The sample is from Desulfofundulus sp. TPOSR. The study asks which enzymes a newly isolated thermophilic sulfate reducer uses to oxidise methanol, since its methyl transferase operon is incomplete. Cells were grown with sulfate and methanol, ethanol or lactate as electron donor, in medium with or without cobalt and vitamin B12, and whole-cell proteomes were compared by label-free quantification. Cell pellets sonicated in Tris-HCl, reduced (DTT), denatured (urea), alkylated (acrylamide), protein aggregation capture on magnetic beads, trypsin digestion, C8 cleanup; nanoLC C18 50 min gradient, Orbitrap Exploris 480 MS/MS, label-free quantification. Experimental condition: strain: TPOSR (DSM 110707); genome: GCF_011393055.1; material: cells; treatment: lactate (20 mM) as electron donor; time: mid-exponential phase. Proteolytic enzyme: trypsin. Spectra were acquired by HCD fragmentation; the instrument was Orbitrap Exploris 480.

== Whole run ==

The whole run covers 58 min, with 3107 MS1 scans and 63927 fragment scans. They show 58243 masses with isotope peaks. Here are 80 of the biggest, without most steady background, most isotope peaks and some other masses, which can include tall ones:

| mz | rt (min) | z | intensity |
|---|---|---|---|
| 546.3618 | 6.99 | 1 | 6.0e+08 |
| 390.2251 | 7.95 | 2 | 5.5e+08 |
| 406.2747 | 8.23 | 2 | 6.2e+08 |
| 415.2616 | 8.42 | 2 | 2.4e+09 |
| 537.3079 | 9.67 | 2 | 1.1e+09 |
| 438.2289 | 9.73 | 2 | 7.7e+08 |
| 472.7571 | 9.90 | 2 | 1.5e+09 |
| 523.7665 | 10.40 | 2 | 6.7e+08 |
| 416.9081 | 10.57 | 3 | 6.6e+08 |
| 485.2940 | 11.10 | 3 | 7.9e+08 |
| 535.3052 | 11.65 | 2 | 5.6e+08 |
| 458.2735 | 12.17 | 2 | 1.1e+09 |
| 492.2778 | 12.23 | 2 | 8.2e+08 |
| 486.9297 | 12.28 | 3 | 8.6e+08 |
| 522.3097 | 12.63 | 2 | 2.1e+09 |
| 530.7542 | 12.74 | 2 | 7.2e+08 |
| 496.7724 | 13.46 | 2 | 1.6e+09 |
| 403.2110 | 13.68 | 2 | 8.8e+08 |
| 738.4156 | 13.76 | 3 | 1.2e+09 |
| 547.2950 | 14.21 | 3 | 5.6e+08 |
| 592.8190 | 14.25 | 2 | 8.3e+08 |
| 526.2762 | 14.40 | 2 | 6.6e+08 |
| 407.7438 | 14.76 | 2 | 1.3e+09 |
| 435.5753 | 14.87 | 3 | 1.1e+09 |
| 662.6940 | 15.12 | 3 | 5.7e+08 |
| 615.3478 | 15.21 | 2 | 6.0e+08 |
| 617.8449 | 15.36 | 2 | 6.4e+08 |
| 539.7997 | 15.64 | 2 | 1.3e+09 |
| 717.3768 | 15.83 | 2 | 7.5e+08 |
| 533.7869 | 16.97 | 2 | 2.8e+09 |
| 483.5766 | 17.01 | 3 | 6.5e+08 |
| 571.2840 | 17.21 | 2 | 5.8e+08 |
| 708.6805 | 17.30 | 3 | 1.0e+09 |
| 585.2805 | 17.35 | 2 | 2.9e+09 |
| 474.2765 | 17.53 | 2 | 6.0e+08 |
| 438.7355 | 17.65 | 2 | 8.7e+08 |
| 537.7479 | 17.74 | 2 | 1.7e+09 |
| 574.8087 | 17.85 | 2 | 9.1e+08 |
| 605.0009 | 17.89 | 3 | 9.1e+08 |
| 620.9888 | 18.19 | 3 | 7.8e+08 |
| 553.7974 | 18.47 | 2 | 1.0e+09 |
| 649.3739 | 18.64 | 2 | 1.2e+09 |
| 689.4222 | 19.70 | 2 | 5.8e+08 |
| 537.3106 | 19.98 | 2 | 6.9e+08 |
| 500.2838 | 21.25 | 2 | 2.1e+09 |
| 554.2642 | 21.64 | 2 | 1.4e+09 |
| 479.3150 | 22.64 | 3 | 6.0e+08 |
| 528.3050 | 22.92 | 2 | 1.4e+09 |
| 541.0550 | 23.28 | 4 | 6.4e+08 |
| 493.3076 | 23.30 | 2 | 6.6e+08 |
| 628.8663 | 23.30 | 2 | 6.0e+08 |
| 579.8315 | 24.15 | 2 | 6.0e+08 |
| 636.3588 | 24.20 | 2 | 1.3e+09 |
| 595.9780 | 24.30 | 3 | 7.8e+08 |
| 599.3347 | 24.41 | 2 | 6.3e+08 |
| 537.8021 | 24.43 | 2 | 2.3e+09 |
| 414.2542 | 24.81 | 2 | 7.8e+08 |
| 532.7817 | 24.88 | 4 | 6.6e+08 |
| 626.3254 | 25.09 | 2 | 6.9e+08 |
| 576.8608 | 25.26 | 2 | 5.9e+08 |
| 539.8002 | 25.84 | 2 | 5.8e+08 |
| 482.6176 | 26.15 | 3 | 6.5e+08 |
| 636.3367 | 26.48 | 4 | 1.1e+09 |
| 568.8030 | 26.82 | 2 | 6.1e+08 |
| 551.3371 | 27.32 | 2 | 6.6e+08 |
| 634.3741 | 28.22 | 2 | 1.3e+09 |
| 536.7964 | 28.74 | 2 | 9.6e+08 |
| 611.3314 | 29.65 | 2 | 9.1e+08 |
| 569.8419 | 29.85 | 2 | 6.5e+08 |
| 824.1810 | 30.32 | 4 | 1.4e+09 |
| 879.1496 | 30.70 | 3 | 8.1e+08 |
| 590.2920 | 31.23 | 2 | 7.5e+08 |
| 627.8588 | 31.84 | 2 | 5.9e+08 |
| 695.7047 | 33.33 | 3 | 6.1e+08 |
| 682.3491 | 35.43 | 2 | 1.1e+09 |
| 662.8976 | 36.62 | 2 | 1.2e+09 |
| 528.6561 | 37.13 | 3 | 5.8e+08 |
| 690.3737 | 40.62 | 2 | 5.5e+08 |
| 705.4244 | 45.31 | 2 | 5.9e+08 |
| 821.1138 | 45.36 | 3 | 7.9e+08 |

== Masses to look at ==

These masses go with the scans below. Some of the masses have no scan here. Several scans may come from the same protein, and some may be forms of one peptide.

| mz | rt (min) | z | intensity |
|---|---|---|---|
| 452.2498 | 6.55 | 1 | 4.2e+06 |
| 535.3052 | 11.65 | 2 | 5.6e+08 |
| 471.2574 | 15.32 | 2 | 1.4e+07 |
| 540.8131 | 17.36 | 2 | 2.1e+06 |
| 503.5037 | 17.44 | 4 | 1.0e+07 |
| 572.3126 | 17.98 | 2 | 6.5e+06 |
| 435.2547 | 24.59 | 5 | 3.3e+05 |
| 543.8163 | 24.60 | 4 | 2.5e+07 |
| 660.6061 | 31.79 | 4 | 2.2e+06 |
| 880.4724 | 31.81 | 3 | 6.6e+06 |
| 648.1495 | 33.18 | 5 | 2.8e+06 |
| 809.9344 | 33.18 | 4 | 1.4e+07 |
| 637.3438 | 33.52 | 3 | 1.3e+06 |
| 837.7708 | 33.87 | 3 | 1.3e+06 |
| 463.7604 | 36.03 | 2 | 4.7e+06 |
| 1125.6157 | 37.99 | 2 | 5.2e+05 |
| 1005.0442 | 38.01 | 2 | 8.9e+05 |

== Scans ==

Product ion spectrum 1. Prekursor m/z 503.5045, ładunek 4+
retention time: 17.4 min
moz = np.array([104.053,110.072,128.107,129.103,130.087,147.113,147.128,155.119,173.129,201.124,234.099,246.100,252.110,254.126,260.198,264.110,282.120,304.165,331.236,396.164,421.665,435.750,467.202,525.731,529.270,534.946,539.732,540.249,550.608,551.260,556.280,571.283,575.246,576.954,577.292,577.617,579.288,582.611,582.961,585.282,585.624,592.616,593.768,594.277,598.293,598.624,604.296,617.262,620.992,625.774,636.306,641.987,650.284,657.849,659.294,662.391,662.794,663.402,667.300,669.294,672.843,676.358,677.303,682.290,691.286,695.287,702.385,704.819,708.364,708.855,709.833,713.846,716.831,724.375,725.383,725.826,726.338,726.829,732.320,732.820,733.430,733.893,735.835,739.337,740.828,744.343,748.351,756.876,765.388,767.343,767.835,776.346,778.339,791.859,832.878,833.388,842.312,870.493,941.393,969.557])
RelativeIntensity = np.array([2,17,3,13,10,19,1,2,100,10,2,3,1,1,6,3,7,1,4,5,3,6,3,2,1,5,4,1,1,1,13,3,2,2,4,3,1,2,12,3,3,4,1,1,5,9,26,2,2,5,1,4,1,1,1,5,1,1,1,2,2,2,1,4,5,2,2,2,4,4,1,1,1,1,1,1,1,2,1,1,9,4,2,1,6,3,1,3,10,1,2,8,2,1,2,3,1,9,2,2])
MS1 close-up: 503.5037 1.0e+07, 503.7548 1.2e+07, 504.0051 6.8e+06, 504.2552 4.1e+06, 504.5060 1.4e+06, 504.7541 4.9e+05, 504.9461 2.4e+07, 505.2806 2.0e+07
Assignment: SLGSHNANNM[Oxidation]VHATMVALK
Probability: 99%
Protein: Small ribosomal subunit protein uS5 (rpsE, A0A1M6G9G6, Desulfofundulus thermosubterraneus)
Fragment matches: 173.129 [a2], 604.296 [y17+++], 147.113 [y1], 110.072 [Imm-H], 129.103 [y1-H2O], 556.280 [y15+++], 201.124 [b2], 765.388 [y14++], 130.087 [y1-NH3], 733.430 [y7], 870.493 [y8], 282.120 [int GSH], 260.198 [y2], 435.750 [y8++], 662.391 [y6], 396.164 [int GSHN], 708.364 [y13++], 641.987 [y18+++], 331.236 [y3], 264.110 [int GSH-H2O], 585.282 [y16+++], 756.876 [y14-NH3++], 672.843 [y12++], 969.557 [y9], 104.053 [Imm-M], 252.110 [int HN], 725.826 [b14++], 716.831 [b14-H2O++], 650.284 [b7-NH3]

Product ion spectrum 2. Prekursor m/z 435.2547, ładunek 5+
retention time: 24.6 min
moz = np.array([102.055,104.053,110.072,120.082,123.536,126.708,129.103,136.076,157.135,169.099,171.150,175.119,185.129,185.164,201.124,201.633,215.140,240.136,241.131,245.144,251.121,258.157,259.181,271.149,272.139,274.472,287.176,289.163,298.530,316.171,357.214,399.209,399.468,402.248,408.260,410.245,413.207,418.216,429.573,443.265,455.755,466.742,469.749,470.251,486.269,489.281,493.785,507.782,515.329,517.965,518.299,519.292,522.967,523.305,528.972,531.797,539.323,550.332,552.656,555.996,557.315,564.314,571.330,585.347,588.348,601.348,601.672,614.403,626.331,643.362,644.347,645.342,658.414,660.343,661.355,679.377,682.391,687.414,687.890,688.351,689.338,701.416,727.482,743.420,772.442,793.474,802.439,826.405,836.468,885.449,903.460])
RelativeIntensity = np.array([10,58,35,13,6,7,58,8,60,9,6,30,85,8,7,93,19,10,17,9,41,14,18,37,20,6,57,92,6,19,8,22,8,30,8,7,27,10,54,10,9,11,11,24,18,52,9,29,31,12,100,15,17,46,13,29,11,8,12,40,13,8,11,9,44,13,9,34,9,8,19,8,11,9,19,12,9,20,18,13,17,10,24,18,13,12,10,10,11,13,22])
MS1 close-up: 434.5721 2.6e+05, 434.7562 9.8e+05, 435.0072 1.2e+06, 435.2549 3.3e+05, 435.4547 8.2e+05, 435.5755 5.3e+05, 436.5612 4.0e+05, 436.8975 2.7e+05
Assignment: TRIDASKLELTEKVVSINR
Probability: 99%
Protein: Small ribosomal subunit protein uS5 (rpsE, A0A1M6G9G6, Desulfofundulus thermosubterraneus)
Fragment matches: 289.163 [y2], 489.281 [y4], 523.305 [y9++], 588.348 [y5], 175.119 [y1], 402.248 [y3], 507.782 [b9++], 272.139 [y2-NH3], 687.414 [y6], 644.347 [b6], 743.420 [b13++], 486.269 [b4], 241.131 [b2-NH3], 258.157 [b2], 528.972 [b14+++], 772.442 [b7], 601.348 [y16+++], 679.377 [b12++], 571.330 [y5-NH3], 539.323 [y14+++], 102.055 [Imm-E], 443.265 [b8++], 245.144 [y4++], 626.331 [b6-H2O], 408.260 [y7++], 357.214 [int EKV]

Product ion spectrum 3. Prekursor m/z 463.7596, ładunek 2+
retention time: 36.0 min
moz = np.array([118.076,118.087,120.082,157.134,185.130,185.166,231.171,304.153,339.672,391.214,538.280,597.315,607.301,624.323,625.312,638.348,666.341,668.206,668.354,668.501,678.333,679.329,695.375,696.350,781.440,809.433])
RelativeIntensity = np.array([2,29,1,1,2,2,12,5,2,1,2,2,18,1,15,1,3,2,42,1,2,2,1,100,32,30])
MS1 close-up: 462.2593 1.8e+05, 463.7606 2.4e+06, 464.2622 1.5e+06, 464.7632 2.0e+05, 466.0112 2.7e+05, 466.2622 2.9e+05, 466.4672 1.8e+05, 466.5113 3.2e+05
Assignment: RFSFSALV
Probability: 99%
Protein: Small ribosomal subunit protein uS5 (rpsE, A0A1M6G9G6, Desulfofundulus thermosubterraneus)
Fragment matches: 696.350 [b6], 668.354 [a6], 781.440 [a7], 809.433 [b7], 118.087 [y1], 607.301 [b5-H2O], 625.312 [b5], 231.171 [y2], 304.153 [b5-H2O++], 538.280 [b4], 339.672 [b6-H2O++], 185.130 [int AL], 678.333 [b6-H2O], 679.329 [b6-NH3], 597.315 [a5], 157.134 [int AL-CO], 120.082 [Imm-F], 391.214 [b3]

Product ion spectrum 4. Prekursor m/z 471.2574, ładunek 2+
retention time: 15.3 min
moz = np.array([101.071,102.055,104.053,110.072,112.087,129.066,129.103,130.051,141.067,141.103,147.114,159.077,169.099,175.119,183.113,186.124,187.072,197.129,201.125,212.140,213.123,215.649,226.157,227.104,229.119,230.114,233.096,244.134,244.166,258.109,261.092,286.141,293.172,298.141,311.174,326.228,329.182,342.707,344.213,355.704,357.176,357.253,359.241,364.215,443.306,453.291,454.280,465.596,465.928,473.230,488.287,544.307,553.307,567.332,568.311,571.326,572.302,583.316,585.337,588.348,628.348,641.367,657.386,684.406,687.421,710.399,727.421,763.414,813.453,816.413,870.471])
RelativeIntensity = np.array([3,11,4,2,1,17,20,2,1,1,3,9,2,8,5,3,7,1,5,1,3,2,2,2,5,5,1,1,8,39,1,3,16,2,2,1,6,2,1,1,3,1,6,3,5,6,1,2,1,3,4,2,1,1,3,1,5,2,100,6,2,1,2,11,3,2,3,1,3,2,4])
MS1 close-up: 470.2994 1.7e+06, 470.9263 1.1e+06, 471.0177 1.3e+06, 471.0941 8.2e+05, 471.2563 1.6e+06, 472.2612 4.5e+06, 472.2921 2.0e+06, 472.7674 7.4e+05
Assignment: AGEVPEAIR
Probability: 99%
Protein: Small ribosomal subunit protein uS5 (rpsE, A0A1M6G9G6, Desulfofundulus thermosubterraneus)
Fragment matches: 585.337 [y5], 258.109 [b3], 129.066 [b2], 293.172 [y5++], 102.055 [Imm-E], 684.406 [y6], 159.077 [int GE-CO], 175.119 [y1], 187.072 [int GE], 329.182 [a4], 359.241 [y3], 229.119 [int EV], 201.125 [int EV-CO], 230.114 [a3], 488.287 [y4], 870.471 [y8], 568.311 [y5-NH3], 357.176 [b4], 286.141 [int GEV], 813.453 [y7], 101.071 [a2], 298.141 [int PEA], 227.104 [int PE], 342.707 [y6++], 112.087 [Imm-R-NH3], 567.332 [y5-H2O], 197.129 [int VP]

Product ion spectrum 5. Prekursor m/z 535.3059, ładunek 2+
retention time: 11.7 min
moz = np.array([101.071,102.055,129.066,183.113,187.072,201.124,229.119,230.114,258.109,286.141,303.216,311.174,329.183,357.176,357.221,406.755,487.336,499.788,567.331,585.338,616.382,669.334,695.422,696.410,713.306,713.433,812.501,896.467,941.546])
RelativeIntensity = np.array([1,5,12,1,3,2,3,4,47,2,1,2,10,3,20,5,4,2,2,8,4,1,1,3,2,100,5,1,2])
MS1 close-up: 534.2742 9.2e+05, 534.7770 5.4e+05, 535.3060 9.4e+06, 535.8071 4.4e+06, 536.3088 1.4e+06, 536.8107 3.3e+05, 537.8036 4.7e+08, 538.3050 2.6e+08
Against scan 4, this peptide measures about 128.10 Da heavier. Shared peaks include that scan's b2, b3 and b4. Moved by the same mass, divided by the ion's charge: scan 4's y1 to 303.216 (y2 here), y3 to 487.336 (y4 here), y4 to 616.382 (y5 here), y5 to 713.433 (y6 here), y5++ to 357.221 (y6++ here).
Assignment: AGEVPEAIRK
Probability: 99%
Protein: Small ribosomal subunit protein uS5 (rpsE, A0A1M6G9G6, Desulfofundulus thermosubterraneus)
Fragment matches: 713.433 [y6], 258.109 [b3], 357.221 [y6++], 129.066 [b2], 329.183 [a4], 812.501 [y7], 406.755 [y7++], 102.055 [Imm-E], 487.336 [y4], 616.382 [y5], 230.114 [a3], 357.176 [b4], 229.119 [int EV], 187.072 [int GE], 696.410 [y6-NH3], 286.141 [int GEV], 567.331 [int PEAIR], 941.546 [y8], 499.788 [y9++], 201.124 [int EV-CO], 303.216 [y2], 101.071 [a2], 695.422 [y6-H2O]

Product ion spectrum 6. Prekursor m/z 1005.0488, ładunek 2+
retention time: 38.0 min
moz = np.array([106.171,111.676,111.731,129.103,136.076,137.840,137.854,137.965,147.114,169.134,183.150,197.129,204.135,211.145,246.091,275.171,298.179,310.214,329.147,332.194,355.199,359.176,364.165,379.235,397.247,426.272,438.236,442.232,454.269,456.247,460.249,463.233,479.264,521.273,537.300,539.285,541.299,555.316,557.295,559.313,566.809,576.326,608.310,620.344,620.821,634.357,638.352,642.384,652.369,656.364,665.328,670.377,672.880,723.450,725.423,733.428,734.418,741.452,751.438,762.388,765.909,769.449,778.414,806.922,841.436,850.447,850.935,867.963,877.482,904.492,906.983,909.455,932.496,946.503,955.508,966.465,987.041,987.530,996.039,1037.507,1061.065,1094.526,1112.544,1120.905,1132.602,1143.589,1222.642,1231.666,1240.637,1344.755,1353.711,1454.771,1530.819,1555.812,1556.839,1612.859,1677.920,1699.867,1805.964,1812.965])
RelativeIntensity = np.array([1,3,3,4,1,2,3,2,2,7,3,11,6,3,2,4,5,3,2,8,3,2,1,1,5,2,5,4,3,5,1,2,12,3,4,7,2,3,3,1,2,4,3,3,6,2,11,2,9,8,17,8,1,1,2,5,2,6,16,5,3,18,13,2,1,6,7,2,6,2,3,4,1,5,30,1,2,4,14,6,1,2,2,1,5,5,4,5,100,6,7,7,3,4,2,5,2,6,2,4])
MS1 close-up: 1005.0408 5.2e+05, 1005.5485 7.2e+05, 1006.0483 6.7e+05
Assignment: VPLSGTTIPHEVIGEFGAGK
Probability: 99%
Protein: Small ribosomal subunit protein uS5 (rpsE, A0A1M6G9G6, Desulfofundulus thermosubterraneus)
Fragment matches: 1240.637 [y12], 955.508 [y19++], 769.449 [b8], 665.328 [y7], 751.438 [b8-H2O], 996.039 [precursor-H2O++], 778.414 [y8], 479.264 [y5], 638.352 [b7-H2O], 197.129 [b2], 332.194 [y4], 656.364 [b7], 1353.711 [y13], 1454.771 [y14], 169.134 [a2], 741.452 [a8], 850.447 [y17++], 204.135 [y2], 1344.755 [b13], 877.482 [y9], 620.821 [y12++], 1699.867 [y17], 1132.602 [b11], 1143.589 [y11], 1612.859 [y16], 298.179 [int PLS], 397.247 [b4], 456.247 [int PLSGT], 1231.666 [b12], 946.503 [y19-H2O++], 1222.642 [y12-H2O], 275.171 [y3], 1555.812 [y15], 129.103 [y1-H2O], 537.300 [b6-H2O], 1812.965 [y18], 310.214 [b3], 1530.819 [b15], 555.316 [b6], 454.269 [b5], 557.295 [int PLSGTT], 906.983 [y18++], 765.909 [b15++], 211.145 [int PL], 608.310 [y6], 183.150 [int PL-CO], 355.199 [int PLSG], 867.963 [b17++], 463.233 [int PHEV], 147.114 [y1], 806.922 [y16++], 426.272 [a5], 566.809 [b11++], 1805.964 [b18], 841.436 [y17-H2O++], 672.880 [b13++], 379.235 [b4-H2O], 364.165 [int PHE]

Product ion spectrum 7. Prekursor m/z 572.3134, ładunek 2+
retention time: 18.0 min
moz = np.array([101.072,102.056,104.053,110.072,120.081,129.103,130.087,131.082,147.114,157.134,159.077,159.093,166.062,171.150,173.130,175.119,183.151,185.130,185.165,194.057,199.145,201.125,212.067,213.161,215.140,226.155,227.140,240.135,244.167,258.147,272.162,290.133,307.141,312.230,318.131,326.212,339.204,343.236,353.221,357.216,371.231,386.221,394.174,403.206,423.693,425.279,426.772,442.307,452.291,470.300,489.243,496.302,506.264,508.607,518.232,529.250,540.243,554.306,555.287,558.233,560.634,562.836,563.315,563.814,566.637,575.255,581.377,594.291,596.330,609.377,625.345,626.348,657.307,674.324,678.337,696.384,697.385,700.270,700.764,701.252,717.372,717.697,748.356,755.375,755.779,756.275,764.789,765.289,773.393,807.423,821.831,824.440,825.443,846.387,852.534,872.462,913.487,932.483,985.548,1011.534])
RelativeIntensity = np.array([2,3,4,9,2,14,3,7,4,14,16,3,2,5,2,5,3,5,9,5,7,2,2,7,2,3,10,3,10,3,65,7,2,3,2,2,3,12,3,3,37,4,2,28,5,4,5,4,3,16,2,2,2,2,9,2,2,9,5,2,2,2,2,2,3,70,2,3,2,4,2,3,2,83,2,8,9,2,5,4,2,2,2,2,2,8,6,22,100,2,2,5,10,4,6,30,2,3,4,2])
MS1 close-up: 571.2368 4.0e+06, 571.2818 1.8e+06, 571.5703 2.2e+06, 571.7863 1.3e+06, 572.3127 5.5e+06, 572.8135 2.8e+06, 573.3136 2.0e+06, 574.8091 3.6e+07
Assignment: SALVVVGDGNGR
Probability: 99%
Protein: Small ribosomal subunit protein uS5 (rpsE, A0A1M6G9G6, Desulfofundulus thermosubterraneus)
Fragment matches: 773.393 [y8], 674.324 [y7], 575.255 [y6], 272.162 [b3], 371.231 [b4], 872.462 [y9], 403.206 [y4], 470.300 [b5], 159.077 [b2], 157.134 [int AL-CO], 343.236 [a4], 244.167 [a3], 518.232 [y5], 185.165 [int LV-CO], 213.161 [int LV], 131.082 [a2], 199.145 [int VV], 175.119 [y1], 171.150 [int VV-CO], 185.130 [int AL], 985.548 [y10], 442.307 [a5], 452.291 [b5-H2O], 353.221 [b4-H2O], 312.230 [int LVV], 558.233 [y6-NH3], 755.375 [y8-H2O]

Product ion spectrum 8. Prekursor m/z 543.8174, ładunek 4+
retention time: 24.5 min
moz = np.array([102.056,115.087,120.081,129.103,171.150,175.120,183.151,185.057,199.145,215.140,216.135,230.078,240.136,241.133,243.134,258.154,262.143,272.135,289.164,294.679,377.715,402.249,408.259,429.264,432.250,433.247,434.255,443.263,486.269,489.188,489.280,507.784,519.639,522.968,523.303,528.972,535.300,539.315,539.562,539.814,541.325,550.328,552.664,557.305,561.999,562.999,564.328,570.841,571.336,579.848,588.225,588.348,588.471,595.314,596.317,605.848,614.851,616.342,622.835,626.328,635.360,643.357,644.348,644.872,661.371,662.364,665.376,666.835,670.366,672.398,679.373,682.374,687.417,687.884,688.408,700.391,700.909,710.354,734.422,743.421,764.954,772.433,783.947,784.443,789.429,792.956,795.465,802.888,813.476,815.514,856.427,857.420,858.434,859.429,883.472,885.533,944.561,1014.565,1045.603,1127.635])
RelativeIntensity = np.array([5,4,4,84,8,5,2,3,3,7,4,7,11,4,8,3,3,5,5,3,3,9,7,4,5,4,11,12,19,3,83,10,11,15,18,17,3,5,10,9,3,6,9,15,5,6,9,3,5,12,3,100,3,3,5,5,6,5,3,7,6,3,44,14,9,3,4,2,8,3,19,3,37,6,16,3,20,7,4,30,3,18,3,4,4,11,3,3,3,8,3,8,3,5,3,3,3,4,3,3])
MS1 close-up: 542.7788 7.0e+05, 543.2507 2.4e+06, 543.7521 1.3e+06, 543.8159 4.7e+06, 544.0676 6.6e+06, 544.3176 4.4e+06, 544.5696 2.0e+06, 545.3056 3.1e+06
The same neutral mass as scan 2, at another charge and at about the same time. Shared peaks include that scan's y2, y3, y4, y5, y6, y7++, y9++ and y14+++.
Assignment: TRIDASKLELTEKVVSINR
Probability: 99%
Protein: Small ribosomal subunit protein uS5 (rpsE, A0A1M6G9G6, Desulfofundulus thermosubterraneus)
Fragment matches: 588.348 [y5], 489.280 [y4], 644.348 [b6], 687.417 [y6], 743.421 [b13++], 700.909 [y12++], 486.269 [b4], 679.373 [b12++], 772.433 [b7], 523.303 [y9++], 528.972 [b14+++], 557.305 [b5], 579.848 [y10++], 443.263 [b8++], 434.255 [b8-H2O++], 792.956 [b14++], 539.562 [precursor-NH3++++], 507.784 [b9++], 539.814 [precursor-NH3++++ isotope], 564.328 [b10++], 402.249 [y3], 670.366 [b12-H2O++], 171.150 [int VV-CO], 815.514 [y7], 243.134 [int LE], 626.328 [b6-H2O], 215.140 [int LT], 408.259 [y7++], 635.360 [y11-H2O++], 614.851 [b11++], 562.999 [y15+++], 539.315 [y14+++], 571.336 [y10-NH3++], 175.120 [y1], 272.135 [y2-NH3], 289.164 [y2], 616.342 [a6], 605.848 [b11-H2O++], 561.999 [b15+++], 102.056 [Imm-E], 241.133 [b2-NH3], 1014.565 [b9], 784.443 [b14-NH3++], 734.422 [b13-H2O++], 216.135 [int SK], 764.954 [y13++], 570.841 [y10-H2O++], 199.145 [int VV], 294.679 [y5++], 944.561 [y8], 258.154 [b2], 377.715 [b7-H2O++], 1127.635 [b10], 1045.603 [y9], 783.947 [b14-H2O++]

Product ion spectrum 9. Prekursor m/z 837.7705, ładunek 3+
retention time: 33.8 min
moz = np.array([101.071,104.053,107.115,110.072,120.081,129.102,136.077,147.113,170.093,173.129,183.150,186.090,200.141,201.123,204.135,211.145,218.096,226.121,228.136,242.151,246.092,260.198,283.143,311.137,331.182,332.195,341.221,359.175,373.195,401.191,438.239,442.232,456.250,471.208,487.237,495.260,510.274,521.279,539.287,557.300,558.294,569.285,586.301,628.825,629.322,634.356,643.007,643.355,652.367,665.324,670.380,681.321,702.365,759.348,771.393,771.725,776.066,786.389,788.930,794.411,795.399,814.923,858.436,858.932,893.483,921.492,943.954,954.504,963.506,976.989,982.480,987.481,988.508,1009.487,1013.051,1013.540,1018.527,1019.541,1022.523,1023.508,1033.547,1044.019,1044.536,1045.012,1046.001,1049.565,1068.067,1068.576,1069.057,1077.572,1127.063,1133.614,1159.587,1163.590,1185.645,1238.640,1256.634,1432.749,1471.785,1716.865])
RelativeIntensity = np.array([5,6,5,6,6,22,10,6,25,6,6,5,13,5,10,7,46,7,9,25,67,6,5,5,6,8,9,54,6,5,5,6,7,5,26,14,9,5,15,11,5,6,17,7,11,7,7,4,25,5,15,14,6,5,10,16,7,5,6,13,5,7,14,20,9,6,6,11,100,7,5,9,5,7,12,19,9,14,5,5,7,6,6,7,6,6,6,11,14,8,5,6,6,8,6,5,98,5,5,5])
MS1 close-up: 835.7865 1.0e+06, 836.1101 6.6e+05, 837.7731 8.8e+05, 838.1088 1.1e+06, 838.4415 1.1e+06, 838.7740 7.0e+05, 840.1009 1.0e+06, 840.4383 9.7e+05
Assignment: unassigned

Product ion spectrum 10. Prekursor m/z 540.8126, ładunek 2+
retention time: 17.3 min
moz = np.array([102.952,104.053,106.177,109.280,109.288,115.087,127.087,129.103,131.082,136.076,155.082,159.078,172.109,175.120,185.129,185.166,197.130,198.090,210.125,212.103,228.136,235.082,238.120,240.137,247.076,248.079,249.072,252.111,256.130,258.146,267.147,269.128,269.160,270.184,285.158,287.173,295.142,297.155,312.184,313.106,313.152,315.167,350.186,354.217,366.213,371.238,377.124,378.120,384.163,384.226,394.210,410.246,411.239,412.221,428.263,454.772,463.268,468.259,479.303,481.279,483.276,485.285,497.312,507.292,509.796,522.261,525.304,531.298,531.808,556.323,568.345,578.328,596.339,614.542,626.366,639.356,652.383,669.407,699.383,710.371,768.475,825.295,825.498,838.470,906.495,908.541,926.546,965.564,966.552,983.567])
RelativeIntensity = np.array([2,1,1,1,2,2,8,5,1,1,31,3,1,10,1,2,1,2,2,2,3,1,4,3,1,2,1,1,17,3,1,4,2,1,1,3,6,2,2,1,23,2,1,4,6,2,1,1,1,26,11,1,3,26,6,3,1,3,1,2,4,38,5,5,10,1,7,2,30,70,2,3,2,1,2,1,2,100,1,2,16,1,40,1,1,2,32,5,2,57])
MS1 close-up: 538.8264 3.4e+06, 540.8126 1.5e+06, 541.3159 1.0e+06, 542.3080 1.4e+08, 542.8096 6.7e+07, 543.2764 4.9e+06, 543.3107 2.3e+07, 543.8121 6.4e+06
Assignment: PGTGVIAGGPVR
Probability: 99%
Protein: Small ribosomal subunit protein uS5 (rpsE, A0A1M6G9G6, Desulfofundulus thermosubterraneus)
Fragment matches: 669.407 [y7], 556.323 [y6], 983.567 [y11], 825.498 [y9], 485.285 [y5], 926.546 [y10], 155.082 [b2], 531.808 [precursor-H2O++], 412.221 [b5], 384.226 [a5], 313.152 [b4], 256.130 [b3], 768.475 [y8], 394.210 [b5-H2O], 175.120 [y1], 127.087 [a2], 525.304 [b6], 428.263 [y4], 295.142 [b4-H2O], 507.292 [b6-H2O], 965.564 [y11-H2O], 497.312 [a6], 354.217 [y3-NH3], 238.120 [b3-H2O], 483.276 [y11-H2O++], 468.259 [y5-NH3], 159.078 [int GT], 454.772 [y10-H2O++], 258.146 [int TGV], 228.136 [a3], 578.328 [b7-H2O], 411.239 [y4-NH3], 240.137 [int TGV-H2O], 596.339 [b7], 212.103 [int GGP], 315.167 [int GTGV], 568.345 [a7], 371.238 [y3], 652.383 [y7-NH3], 908.541 [y10-H2O], 185.129 [int IA], 285.158 [a4], 197.130 [int PV], 270.184 [int GVI], 131.082 [int GT-CO]

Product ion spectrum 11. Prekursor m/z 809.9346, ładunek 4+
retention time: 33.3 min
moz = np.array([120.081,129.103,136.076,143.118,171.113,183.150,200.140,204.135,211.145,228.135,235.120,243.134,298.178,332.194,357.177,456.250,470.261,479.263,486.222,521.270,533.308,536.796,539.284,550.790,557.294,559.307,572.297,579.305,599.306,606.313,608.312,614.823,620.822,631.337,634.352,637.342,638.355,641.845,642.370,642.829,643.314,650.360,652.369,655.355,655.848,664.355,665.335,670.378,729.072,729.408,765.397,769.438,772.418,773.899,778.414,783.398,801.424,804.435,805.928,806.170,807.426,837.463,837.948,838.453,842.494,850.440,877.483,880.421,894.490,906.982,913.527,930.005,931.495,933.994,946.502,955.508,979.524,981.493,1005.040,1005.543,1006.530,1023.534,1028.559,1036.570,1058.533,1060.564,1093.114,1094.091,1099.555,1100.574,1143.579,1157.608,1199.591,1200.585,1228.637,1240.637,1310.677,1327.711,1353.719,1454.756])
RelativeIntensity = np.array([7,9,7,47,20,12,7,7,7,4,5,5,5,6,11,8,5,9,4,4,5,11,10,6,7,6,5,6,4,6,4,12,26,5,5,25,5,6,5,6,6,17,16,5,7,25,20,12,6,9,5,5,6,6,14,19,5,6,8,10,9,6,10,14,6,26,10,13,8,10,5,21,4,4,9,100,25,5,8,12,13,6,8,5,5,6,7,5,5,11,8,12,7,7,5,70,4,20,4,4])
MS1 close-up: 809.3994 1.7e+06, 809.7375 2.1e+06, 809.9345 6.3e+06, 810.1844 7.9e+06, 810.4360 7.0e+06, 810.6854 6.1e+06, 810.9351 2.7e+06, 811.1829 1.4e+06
Compared with scan 6, this peptide measures about 1227.63 Da heavier. Shared peaks include scan 6's y11, y12, y12++, y13, y14, y17++, y18++ and y19++.
Assignment: GIEDAKKNMIQVPLSGTTIPHEVIGEFGAGK
Probability: 99%
Protein: Small ribosomal subunit protein uS5 (rpsE, A0A1M6G9G6, Desulfofundulus thermosubterraneus)
Fragment matches: 955.508 [y19++], 1240.637 [y12], 143.118 [a2], 620.822 [y12++], 850.440 [y17++], 637.342 [y19+++], 664.355 [b12++], 665.335 [y7], 171.113 [b2], 1327.711 [b12], 838.453 [b8-H2O], 778.414 [y8], 1006.530 [y10], 183.150 [int PL-CO], 1005.543 [y20++ isotope], 614.823 [b11++], 1100.574 [b10], 877.483 [y9], 906.982 [y18++], 129.103 [y1-H2O], 946.502 [y19-H2O++], 479.263 [y5], 1005.040 [y20++], 1143.579 [y11], 456.250 [int PLSGT], 200.140 [int AK], 211.145 [int PL], 120.081 [Imm-F], 557.294 [int PLSGTT], 655.848 [b12-NH3++], 204.135 [y2], 1060.564 [y30+++], 550.790 [b10++], 804.435 [b15-NH3++], 332.194 [y4], 606.313 [b11-NH3++], 298.178 [int PLS], 235.120 [int PH], 655.355 [b12-H2O++], 1228.637 [b11], 572.297 [y11++], 243.134 [int IE], 1353.719 [y13], 1310.677 [b12-NH3], 486.222 [b5], 228.135 [int QV], 1454.756 [y14], 608.312 [y6], 933.994 [b18-NH3++]

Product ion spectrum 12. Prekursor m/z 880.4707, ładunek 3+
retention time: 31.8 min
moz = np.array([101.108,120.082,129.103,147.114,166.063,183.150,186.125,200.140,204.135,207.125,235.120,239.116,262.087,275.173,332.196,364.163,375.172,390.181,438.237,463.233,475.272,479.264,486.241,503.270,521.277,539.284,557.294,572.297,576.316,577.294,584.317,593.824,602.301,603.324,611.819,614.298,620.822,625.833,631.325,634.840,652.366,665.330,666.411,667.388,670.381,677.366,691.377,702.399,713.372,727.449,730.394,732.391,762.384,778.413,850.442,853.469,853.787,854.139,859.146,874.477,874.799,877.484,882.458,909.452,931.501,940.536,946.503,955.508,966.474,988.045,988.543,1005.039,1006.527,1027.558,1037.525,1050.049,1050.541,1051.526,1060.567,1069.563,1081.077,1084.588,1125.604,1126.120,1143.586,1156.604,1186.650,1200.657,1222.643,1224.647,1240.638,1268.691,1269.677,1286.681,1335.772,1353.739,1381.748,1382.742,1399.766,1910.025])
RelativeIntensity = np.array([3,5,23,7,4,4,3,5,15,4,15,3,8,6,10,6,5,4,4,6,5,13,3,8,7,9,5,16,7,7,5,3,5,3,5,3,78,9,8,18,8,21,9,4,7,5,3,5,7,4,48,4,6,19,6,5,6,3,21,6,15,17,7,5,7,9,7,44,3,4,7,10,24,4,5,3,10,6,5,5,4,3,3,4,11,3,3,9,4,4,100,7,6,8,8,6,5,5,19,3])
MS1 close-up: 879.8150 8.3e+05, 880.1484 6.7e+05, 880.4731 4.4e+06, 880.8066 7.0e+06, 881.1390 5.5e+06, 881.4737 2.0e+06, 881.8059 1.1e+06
Relative to scan 11, the neutral mass is about 597.32 Da lighter. Shared peaks include scan 11's y10, y11, y11++, y12, y12++, y17++, y19++ and y20++. Shifted by that mass: that scan's b11 to 631.325 (b5 here), b12 to 730.394 (b6 here).
Assignment: KNM[Oxidation]IQVPLSGTTIPHEVIGEFGAGK
Probability: 99%
Protein: Small ribosomal subunit protein uS5 (rpsE, A0A1M6G9G6, Desulfofundulus thermosubterraneus)
Fragment matches: 1240.638 [y12], 620.822 [y12++], 730.394 [b6], 955.508 [y19++], 1006.527 [y10], 129.103 [y1-H2O], 665.330 [y7], 1399.766 [b13], 778.413 [y8], 634.840 [b12-H2O++], 877.484 [y9], 572.297 [y11++], 874.799 [precursor-NH3+++], 235.120 [int PH], 204.135 [y2], 479.264 [y5], 1143.586 [y11], 1005.039 [y20++], 332.196 [y4], 940.536 [b8], 631.325 [b5], 262.087 [int NM[Oxidation]], 1286.681 [b12], 503.270 [b4], 1335.772 [b13-CH4SO], 988.543 [b18++ isotope], 946.503 [y19-H2O++], 713.372 [b6-NH3], 147.114 [y1], 576.316 [int PHEVI], 931.501 [b17++], 850.442 [y17++], 364.163 [int PHE], 463.233 [int PHEV], 874.477 [precursor-H2O+++], 275.173 [y3], 611.819 [y12-H2O++], 677.366 [y13++], 120.082 [Imm-F], 1060.567 [y21-NH3++], 375.172 [int NM[Oxidation]I], 475.272 [a4], 1382.742 [b13-NH3], 702.399 [a6], 584.317 [b11-H2O++], 557.294 [int PLSGTT], 1381.748 [b13-H2O], 1027.558 [b9], 988.045 [b18++], 390.181 [b3], 1081.077 [b20++], 207.125 [int PH-CO], 1910.025 [y19], 1084.588 [b10], 486.241 [b4-NH3], 691.377 [b13-H2O++], 101.108 [a1], 186.125 [y2-H2O], 614.298 [b5-NH3]

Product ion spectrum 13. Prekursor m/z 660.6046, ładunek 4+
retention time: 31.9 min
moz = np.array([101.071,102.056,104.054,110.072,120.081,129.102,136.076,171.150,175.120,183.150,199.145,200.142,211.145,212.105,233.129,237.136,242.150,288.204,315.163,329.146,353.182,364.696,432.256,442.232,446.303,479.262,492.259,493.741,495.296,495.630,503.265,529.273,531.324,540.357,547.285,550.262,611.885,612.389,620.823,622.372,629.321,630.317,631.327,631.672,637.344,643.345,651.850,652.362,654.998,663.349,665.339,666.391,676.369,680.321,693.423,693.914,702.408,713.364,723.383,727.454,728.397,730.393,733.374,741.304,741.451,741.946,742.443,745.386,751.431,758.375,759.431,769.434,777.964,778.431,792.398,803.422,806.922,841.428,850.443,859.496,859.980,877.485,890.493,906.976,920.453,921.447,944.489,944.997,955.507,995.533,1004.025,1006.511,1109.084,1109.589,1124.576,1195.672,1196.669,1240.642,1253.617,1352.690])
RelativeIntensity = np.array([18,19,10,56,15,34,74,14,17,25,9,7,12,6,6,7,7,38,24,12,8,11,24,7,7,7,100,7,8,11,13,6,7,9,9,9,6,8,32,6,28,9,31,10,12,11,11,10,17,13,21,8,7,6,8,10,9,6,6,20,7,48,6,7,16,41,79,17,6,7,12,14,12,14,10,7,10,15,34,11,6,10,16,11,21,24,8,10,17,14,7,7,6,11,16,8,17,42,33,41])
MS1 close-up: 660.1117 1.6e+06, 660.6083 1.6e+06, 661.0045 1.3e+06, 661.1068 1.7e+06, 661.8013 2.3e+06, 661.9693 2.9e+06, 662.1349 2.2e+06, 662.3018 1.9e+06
The same neutral mass as scan 12, in a different charge state and at about the same time. The peaks in common include scan 12's b6, y5, y9, y10, y12, y12++, y17++ and y19++.
Assignment: KNM[Oxidation]IQVPLSGTTIPHEVIGEFGAGK
Probability: 90%
Protein: Small ribosomal subunit protein uS5 (rpsE, A0A1M6G9G6, Desulfofundulus thermosubterraneus)
Fragment matches: 110.072 [Imm-H], 730.393 [b6], 1240.642 [y12], 850.443 [y17++], 129.102 [y1-H2O], 620.823 [y12++], 631.327 [b5], 315.163 [y4-NH3], 102.056 [Imm-E], 101.071 [Imm-Q], 955.507 [y19++], 120.081 [Imm-F], 841.428 [y17-H2O++], 503.265 [b4], 637.344 [y19+++], 906.976 [y18++], 877.485 [y9], 806.922 [y16++], 104.054 [Imm-M], 666.391 [b6-CH4SO], 1006.511 [y10], 479.262 [y5], 713.364 [b6-NH3]

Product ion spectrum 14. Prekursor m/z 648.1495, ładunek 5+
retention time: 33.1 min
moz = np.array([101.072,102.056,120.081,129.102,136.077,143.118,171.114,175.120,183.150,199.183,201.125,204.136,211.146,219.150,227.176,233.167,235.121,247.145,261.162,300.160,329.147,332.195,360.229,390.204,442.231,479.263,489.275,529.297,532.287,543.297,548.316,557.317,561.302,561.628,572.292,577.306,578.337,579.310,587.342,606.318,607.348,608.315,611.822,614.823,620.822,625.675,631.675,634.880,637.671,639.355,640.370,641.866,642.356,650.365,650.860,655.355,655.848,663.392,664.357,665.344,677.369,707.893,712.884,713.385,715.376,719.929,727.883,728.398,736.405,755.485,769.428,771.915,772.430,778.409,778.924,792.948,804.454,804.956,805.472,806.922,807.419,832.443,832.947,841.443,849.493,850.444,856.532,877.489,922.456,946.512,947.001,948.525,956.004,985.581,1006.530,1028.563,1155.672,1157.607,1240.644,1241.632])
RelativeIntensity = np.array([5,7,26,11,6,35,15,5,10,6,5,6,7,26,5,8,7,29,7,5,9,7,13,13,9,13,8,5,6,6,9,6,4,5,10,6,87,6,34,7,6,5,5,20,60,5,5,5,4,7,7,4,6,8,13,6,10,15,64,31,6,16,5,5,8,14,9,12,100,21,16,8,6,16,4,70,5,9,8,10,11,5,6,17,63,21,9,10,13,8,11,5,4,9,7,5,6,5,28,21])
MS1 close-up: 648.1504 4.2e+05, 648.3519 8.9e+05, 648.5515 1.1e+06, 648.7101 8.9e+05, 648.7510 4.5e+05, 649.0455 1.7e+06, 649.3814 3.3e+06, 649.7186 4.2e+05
The same neutral mass as scan 11, at another charge and at about the same time. Shared peaks include that scan's y6, y8, y9, y10, y11++, y12, y12++ and y17++.
Assignment: GIEDAKKNMIQVPLSGTTIPHEVIGEFGAGK
Probability: 99%
Protein: Small ribosomal subunit protein uS5 (rpsE, A0A1M6G9G6, Desulfofundulus thermosubterraneus)
Fragment matches: 664.357 [b12++], 620.822 [y12++], 143.118 [a2], 1240.644 [y12], 120.081 [Imm-F], 850.444 [y17++], 614.823 [b11++], 841.443 [b16++], 778.409 [y8], 769.428 [b14++], 171.114 [b2], 479.263 [y5], 129.102 [y1-H2O], 807.419 [y16++ isotope], 947.001 [y19-NH3++], 655.848 [b12-NH3++], 806.922 [y16++], 572.292 [y11++], 877.489 [y9], 727.883 [y14++], 946.512 [y19-H2O++], 102.056 [Imm-E], 1006.530 [y10], 332.195 [y4], 606.318 [b11-NH3++], 204.136 [y2], 677.369 [y13++], 832.947 [b16-NH3++], 655.355 [b12-H2O++], 300.160 [b3], 101.072 [Imm-Q], 608.315 [y6], 713.385 [b13++ isotope], 832.443 [y24+++], 712.884 [b13++], 611.822 [y12-H2O++], 561.302 [b16+++]

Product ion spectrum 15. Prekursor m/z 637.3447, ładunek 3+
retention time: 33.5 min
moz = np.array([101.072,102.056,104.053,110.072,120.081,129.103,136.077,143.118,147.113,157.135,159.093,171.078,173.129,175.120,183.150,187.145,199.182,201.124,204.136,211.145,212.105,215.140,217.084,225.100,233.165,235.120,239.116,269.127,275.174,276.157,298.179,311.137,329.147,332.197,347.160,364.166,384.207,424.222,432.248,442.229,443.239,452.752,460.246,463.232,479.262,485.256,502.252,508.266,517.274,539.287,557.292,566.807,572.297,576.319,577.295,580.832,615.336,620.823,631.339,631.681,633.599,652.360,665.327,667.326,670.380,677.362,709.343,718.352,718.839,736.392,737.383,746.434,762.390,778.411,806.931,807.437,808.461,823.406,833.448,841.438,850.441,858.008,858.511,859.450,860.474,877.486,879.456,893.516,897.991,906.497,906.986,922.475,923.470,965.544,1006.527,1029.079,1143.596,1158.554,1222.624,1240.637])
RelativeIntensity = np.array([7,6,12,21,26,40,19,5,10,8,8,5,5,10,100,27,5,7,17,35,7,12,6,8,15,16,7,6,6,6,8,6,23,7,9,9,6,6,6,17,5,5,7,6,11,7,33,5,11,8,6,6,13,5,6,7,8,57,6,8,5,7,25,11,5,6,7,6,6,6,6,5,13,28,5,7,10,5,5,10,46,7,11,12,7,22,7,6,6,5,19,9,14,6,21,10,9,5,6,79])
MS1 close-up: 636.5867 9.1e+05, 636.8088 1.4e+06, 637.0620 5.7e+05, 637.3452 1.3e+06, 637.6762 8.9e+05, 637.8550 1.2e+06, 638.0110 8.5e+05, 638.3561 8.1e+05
Against scan 6, this peptide measures about 99.07 Da lighter. Shared peaks include scan 6's y8, y9, y11, y12, y12++, y16++, y17++ and y18++. Moved by the same mass, divided by the ion's charge: that scan's b3 to 211.145 (b2 here), b4 to 298.179 (b3 here), b7 to 557.292 (b6 here), b8 to 670.380 (b7 here), b11++ to 517.274 (b10++ here).
Assignment: PLSGTTIPHEVIGEFGAGK
Probability: 99%
Protein: Small ribosomal subunit protein uS5 (rpsE, A0A1M6G9G6, Desulfofundulus thermosubterraneus)
Fragment matches: 183.150 [a2], 1240.637 [y12], 620.823 [y12++], 850.441 [y17++], 129.103 [y1-H2O], 211.145 [b2], 778.411 [y8], 187.145 [int TI-CO], 120.081 [Imm-F], 665.327 [y7], 877.486 [y9], 1006.527 [y10], 110.072 [Imm-H], 906.986 [y18++], 204.136 [y2], 235.120 [int PH], 572.297 [y11++], 215.140 [int TI], 479.262 [y5], 517.274 [b10++], 147.113 [y1], 841.438 [y17-H2O++], 347.160 [int SGTT], 1143.596 [y11], 364.166 [int PHE], 298.179 [b3], 539.287 [b6-H2O], 652.360 [b7-H2O], 332.197 [y4], 201.124 [int LS], 807.437 [y16++ isotope], 275.174 [y3], 566.807 [b11++], 677.362 [y13++], 463.232 [int PHEV], 102.056 [Imm-E], 557.292 [b6], 1222.624 [y12-H2O], 631.339 [precursor-H2O+++], 897.991 [y18-H2O++], 452.752 [b9++], 576.319 [int PHEVI], 508.266 [b10-H2O++], 670.380 [b7], 806.931 [y16++], 173.129 [int LS-CO]

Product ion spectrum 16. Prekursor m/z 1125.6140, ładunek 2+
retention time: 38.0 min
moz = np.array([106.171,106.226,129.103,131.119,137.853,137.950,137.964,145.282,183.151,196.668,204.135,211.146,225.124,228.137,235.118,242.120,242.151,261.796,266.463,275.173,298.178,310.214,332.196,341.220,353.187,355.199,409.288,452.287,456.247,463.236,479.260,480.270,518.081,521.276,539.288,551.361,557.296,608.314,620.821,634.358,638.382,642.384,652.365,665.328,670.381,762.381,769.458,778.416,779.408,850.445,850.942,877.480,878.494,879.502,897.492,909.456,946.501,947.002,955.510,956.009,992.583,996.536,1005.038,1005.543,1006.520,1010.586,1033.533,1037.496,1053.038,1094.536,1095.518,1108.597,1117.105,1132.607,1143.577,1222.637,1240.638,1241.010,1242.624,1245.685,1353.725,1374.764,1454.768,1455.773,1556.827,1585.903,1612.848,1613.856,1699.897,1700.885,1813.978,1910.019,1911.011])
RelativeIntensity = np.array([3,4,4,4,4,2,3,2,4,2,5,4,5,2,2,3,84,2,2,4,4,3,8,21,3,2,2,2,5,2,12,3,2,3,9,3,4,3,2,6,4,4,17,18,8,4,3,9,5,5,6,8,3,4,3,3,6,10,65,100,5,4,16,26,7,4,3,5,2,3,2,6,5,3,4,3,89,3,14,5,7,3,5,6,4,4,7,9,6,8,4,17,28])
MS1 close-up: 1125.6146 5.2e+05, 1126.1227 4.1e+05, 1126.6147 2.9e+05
Compared with scan 6, this peptide measures about 241.13 Da heavier. The two peak together, so the shorter may have broken off the longer in the ion source. The peaks in common include scan 6's y12, y12++, y13, y14, y16, y17, y17++ and y19++. Shifted by that mass: scan 6's b4 to 638.382 (b6 here), b7 to 897.492 (b9 here), b8 to 1010.586 (b10 here), b13 to 1585.903 (b15 here).
Assignment: IQVPLSGTTIPHEVIGEFGAGK
Probability: 99%
Protein: Small ribosomal subunit protein uS5 (rpsE, A0A1M6G9G6, Desulfofundulus thermosubterraneus)
Fragment matches: 956.009 [y19++ isotope], 1240.638 [y12], 242.151 [b2], 955.510 [y19++], 1911.011 [y19 isotope], 1005.543 [y20++ isotope], 341.220 [b3], 665.328 [y7], 1910.019 [y19], 1005.038 [y20++], 479.260 [y5], 947.002 [y19-NH3++], 1613.856 [y16 isotope], 778.416 [y8], 332.196 [y4], 877.480 [y9], 1612.848 [y16], 1353.725 [y13], 1006.520 [y10], 946.501 [y19-H2O++], 850.942 [y17++ isotope], 1455.773 [b14-NH3], 1699.897 [y17], 225.124 [b2-NH3], 204.135 [y2], 992.583 [b10-H2O], 850.445 [y17++], 456.247 [int PLSGT], 1454.768 [y14], 1117.105 [precursor-NH3++], 557.296 [int PLSGTT], 298.178 [int PLS], 879.502 [b9-H2O], 638.382 [b6], 1143.577 [y11], 211.146 [int PL], 1010.586 [b10], 996.536 [y20-NH3++], 275.173 [y3], 1585.903 [b15], 183.151 [int PL-CO], 129.103 [y1-H2O], 608.314 [y6], 1222.637 [y12-H2O], 551.361 [b5], 897.492 [b9], 310.214 [int VPL], 228.137 [int QV], 355.199 [int PLSG], 235.118 [int PH], 463.236 [int PHEV], 620.821 [y12++]

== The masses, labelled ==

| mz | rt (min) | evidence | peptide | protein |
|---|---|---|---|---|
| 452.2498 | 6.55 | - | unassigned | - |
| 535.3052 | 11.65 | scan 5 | AGEVPEAIRK | rpsE |
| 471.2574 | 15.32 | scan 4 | AGEVPEAIR | rpsE |
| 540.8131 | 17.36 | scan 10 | PGTGVIAGGPVR | rpsE |
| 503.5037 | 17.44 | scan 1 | SLGSHNANNM[Oxidation]VHATMVALK | rpsE |
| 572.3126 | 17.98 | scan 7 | SALVVVGDGNGR | rpsE |
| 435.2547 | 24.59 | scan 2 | TRIDASKLELTEKVVSINR | rpsE |
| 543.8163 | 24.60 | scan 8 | TRIDASKLELTEKVVSINR | rpsE |
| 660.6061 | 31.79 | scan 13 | KNM[Oxidation]IQVPLSGTTIPHEVIGEFGAGK | rpsE |
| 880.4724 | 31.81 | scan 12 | KNM[Oxidation]IQVPLSGTTIPHEVIGEFGAGK | rpsE |
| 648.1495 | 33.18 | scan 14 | GIEDAKKNMIQVPLSGTTIPHEVIGEFGAGK | rpsE |
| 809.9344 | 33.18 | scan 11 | GIEDAKKNMIQVPLSGTTIPHEVIGEFGAGK | rpsE |
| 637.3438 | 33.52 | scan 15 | PLSGTTIPHEVIGEFGAGK | rpsE |
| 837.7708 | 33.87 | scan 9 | unassigned | - |
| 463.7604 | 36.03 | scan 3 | RFSFSALV | rpsE |
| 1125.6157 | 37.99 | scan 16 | IQVPLSGTTIPHEVIGEFGAGK | rpsE |
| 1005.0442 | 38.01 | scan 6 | VPLSGTTIPHEVIGEFGAGK | rpsE |

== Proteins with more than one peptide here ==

- Scans 1, 2, 3, 4, 5, 6, 7, 8, 10, 11, 12, 13, 14, 15 and 16: 12 peptides of Small ribosomal subunit protein uS5 (rpsE, A0A1M6G9G6, Desulfofundulus thermosubterraneus). These scans cover residues 2-20, 30-45, 53-93, 101-112 and 127-145 of its 166 residues.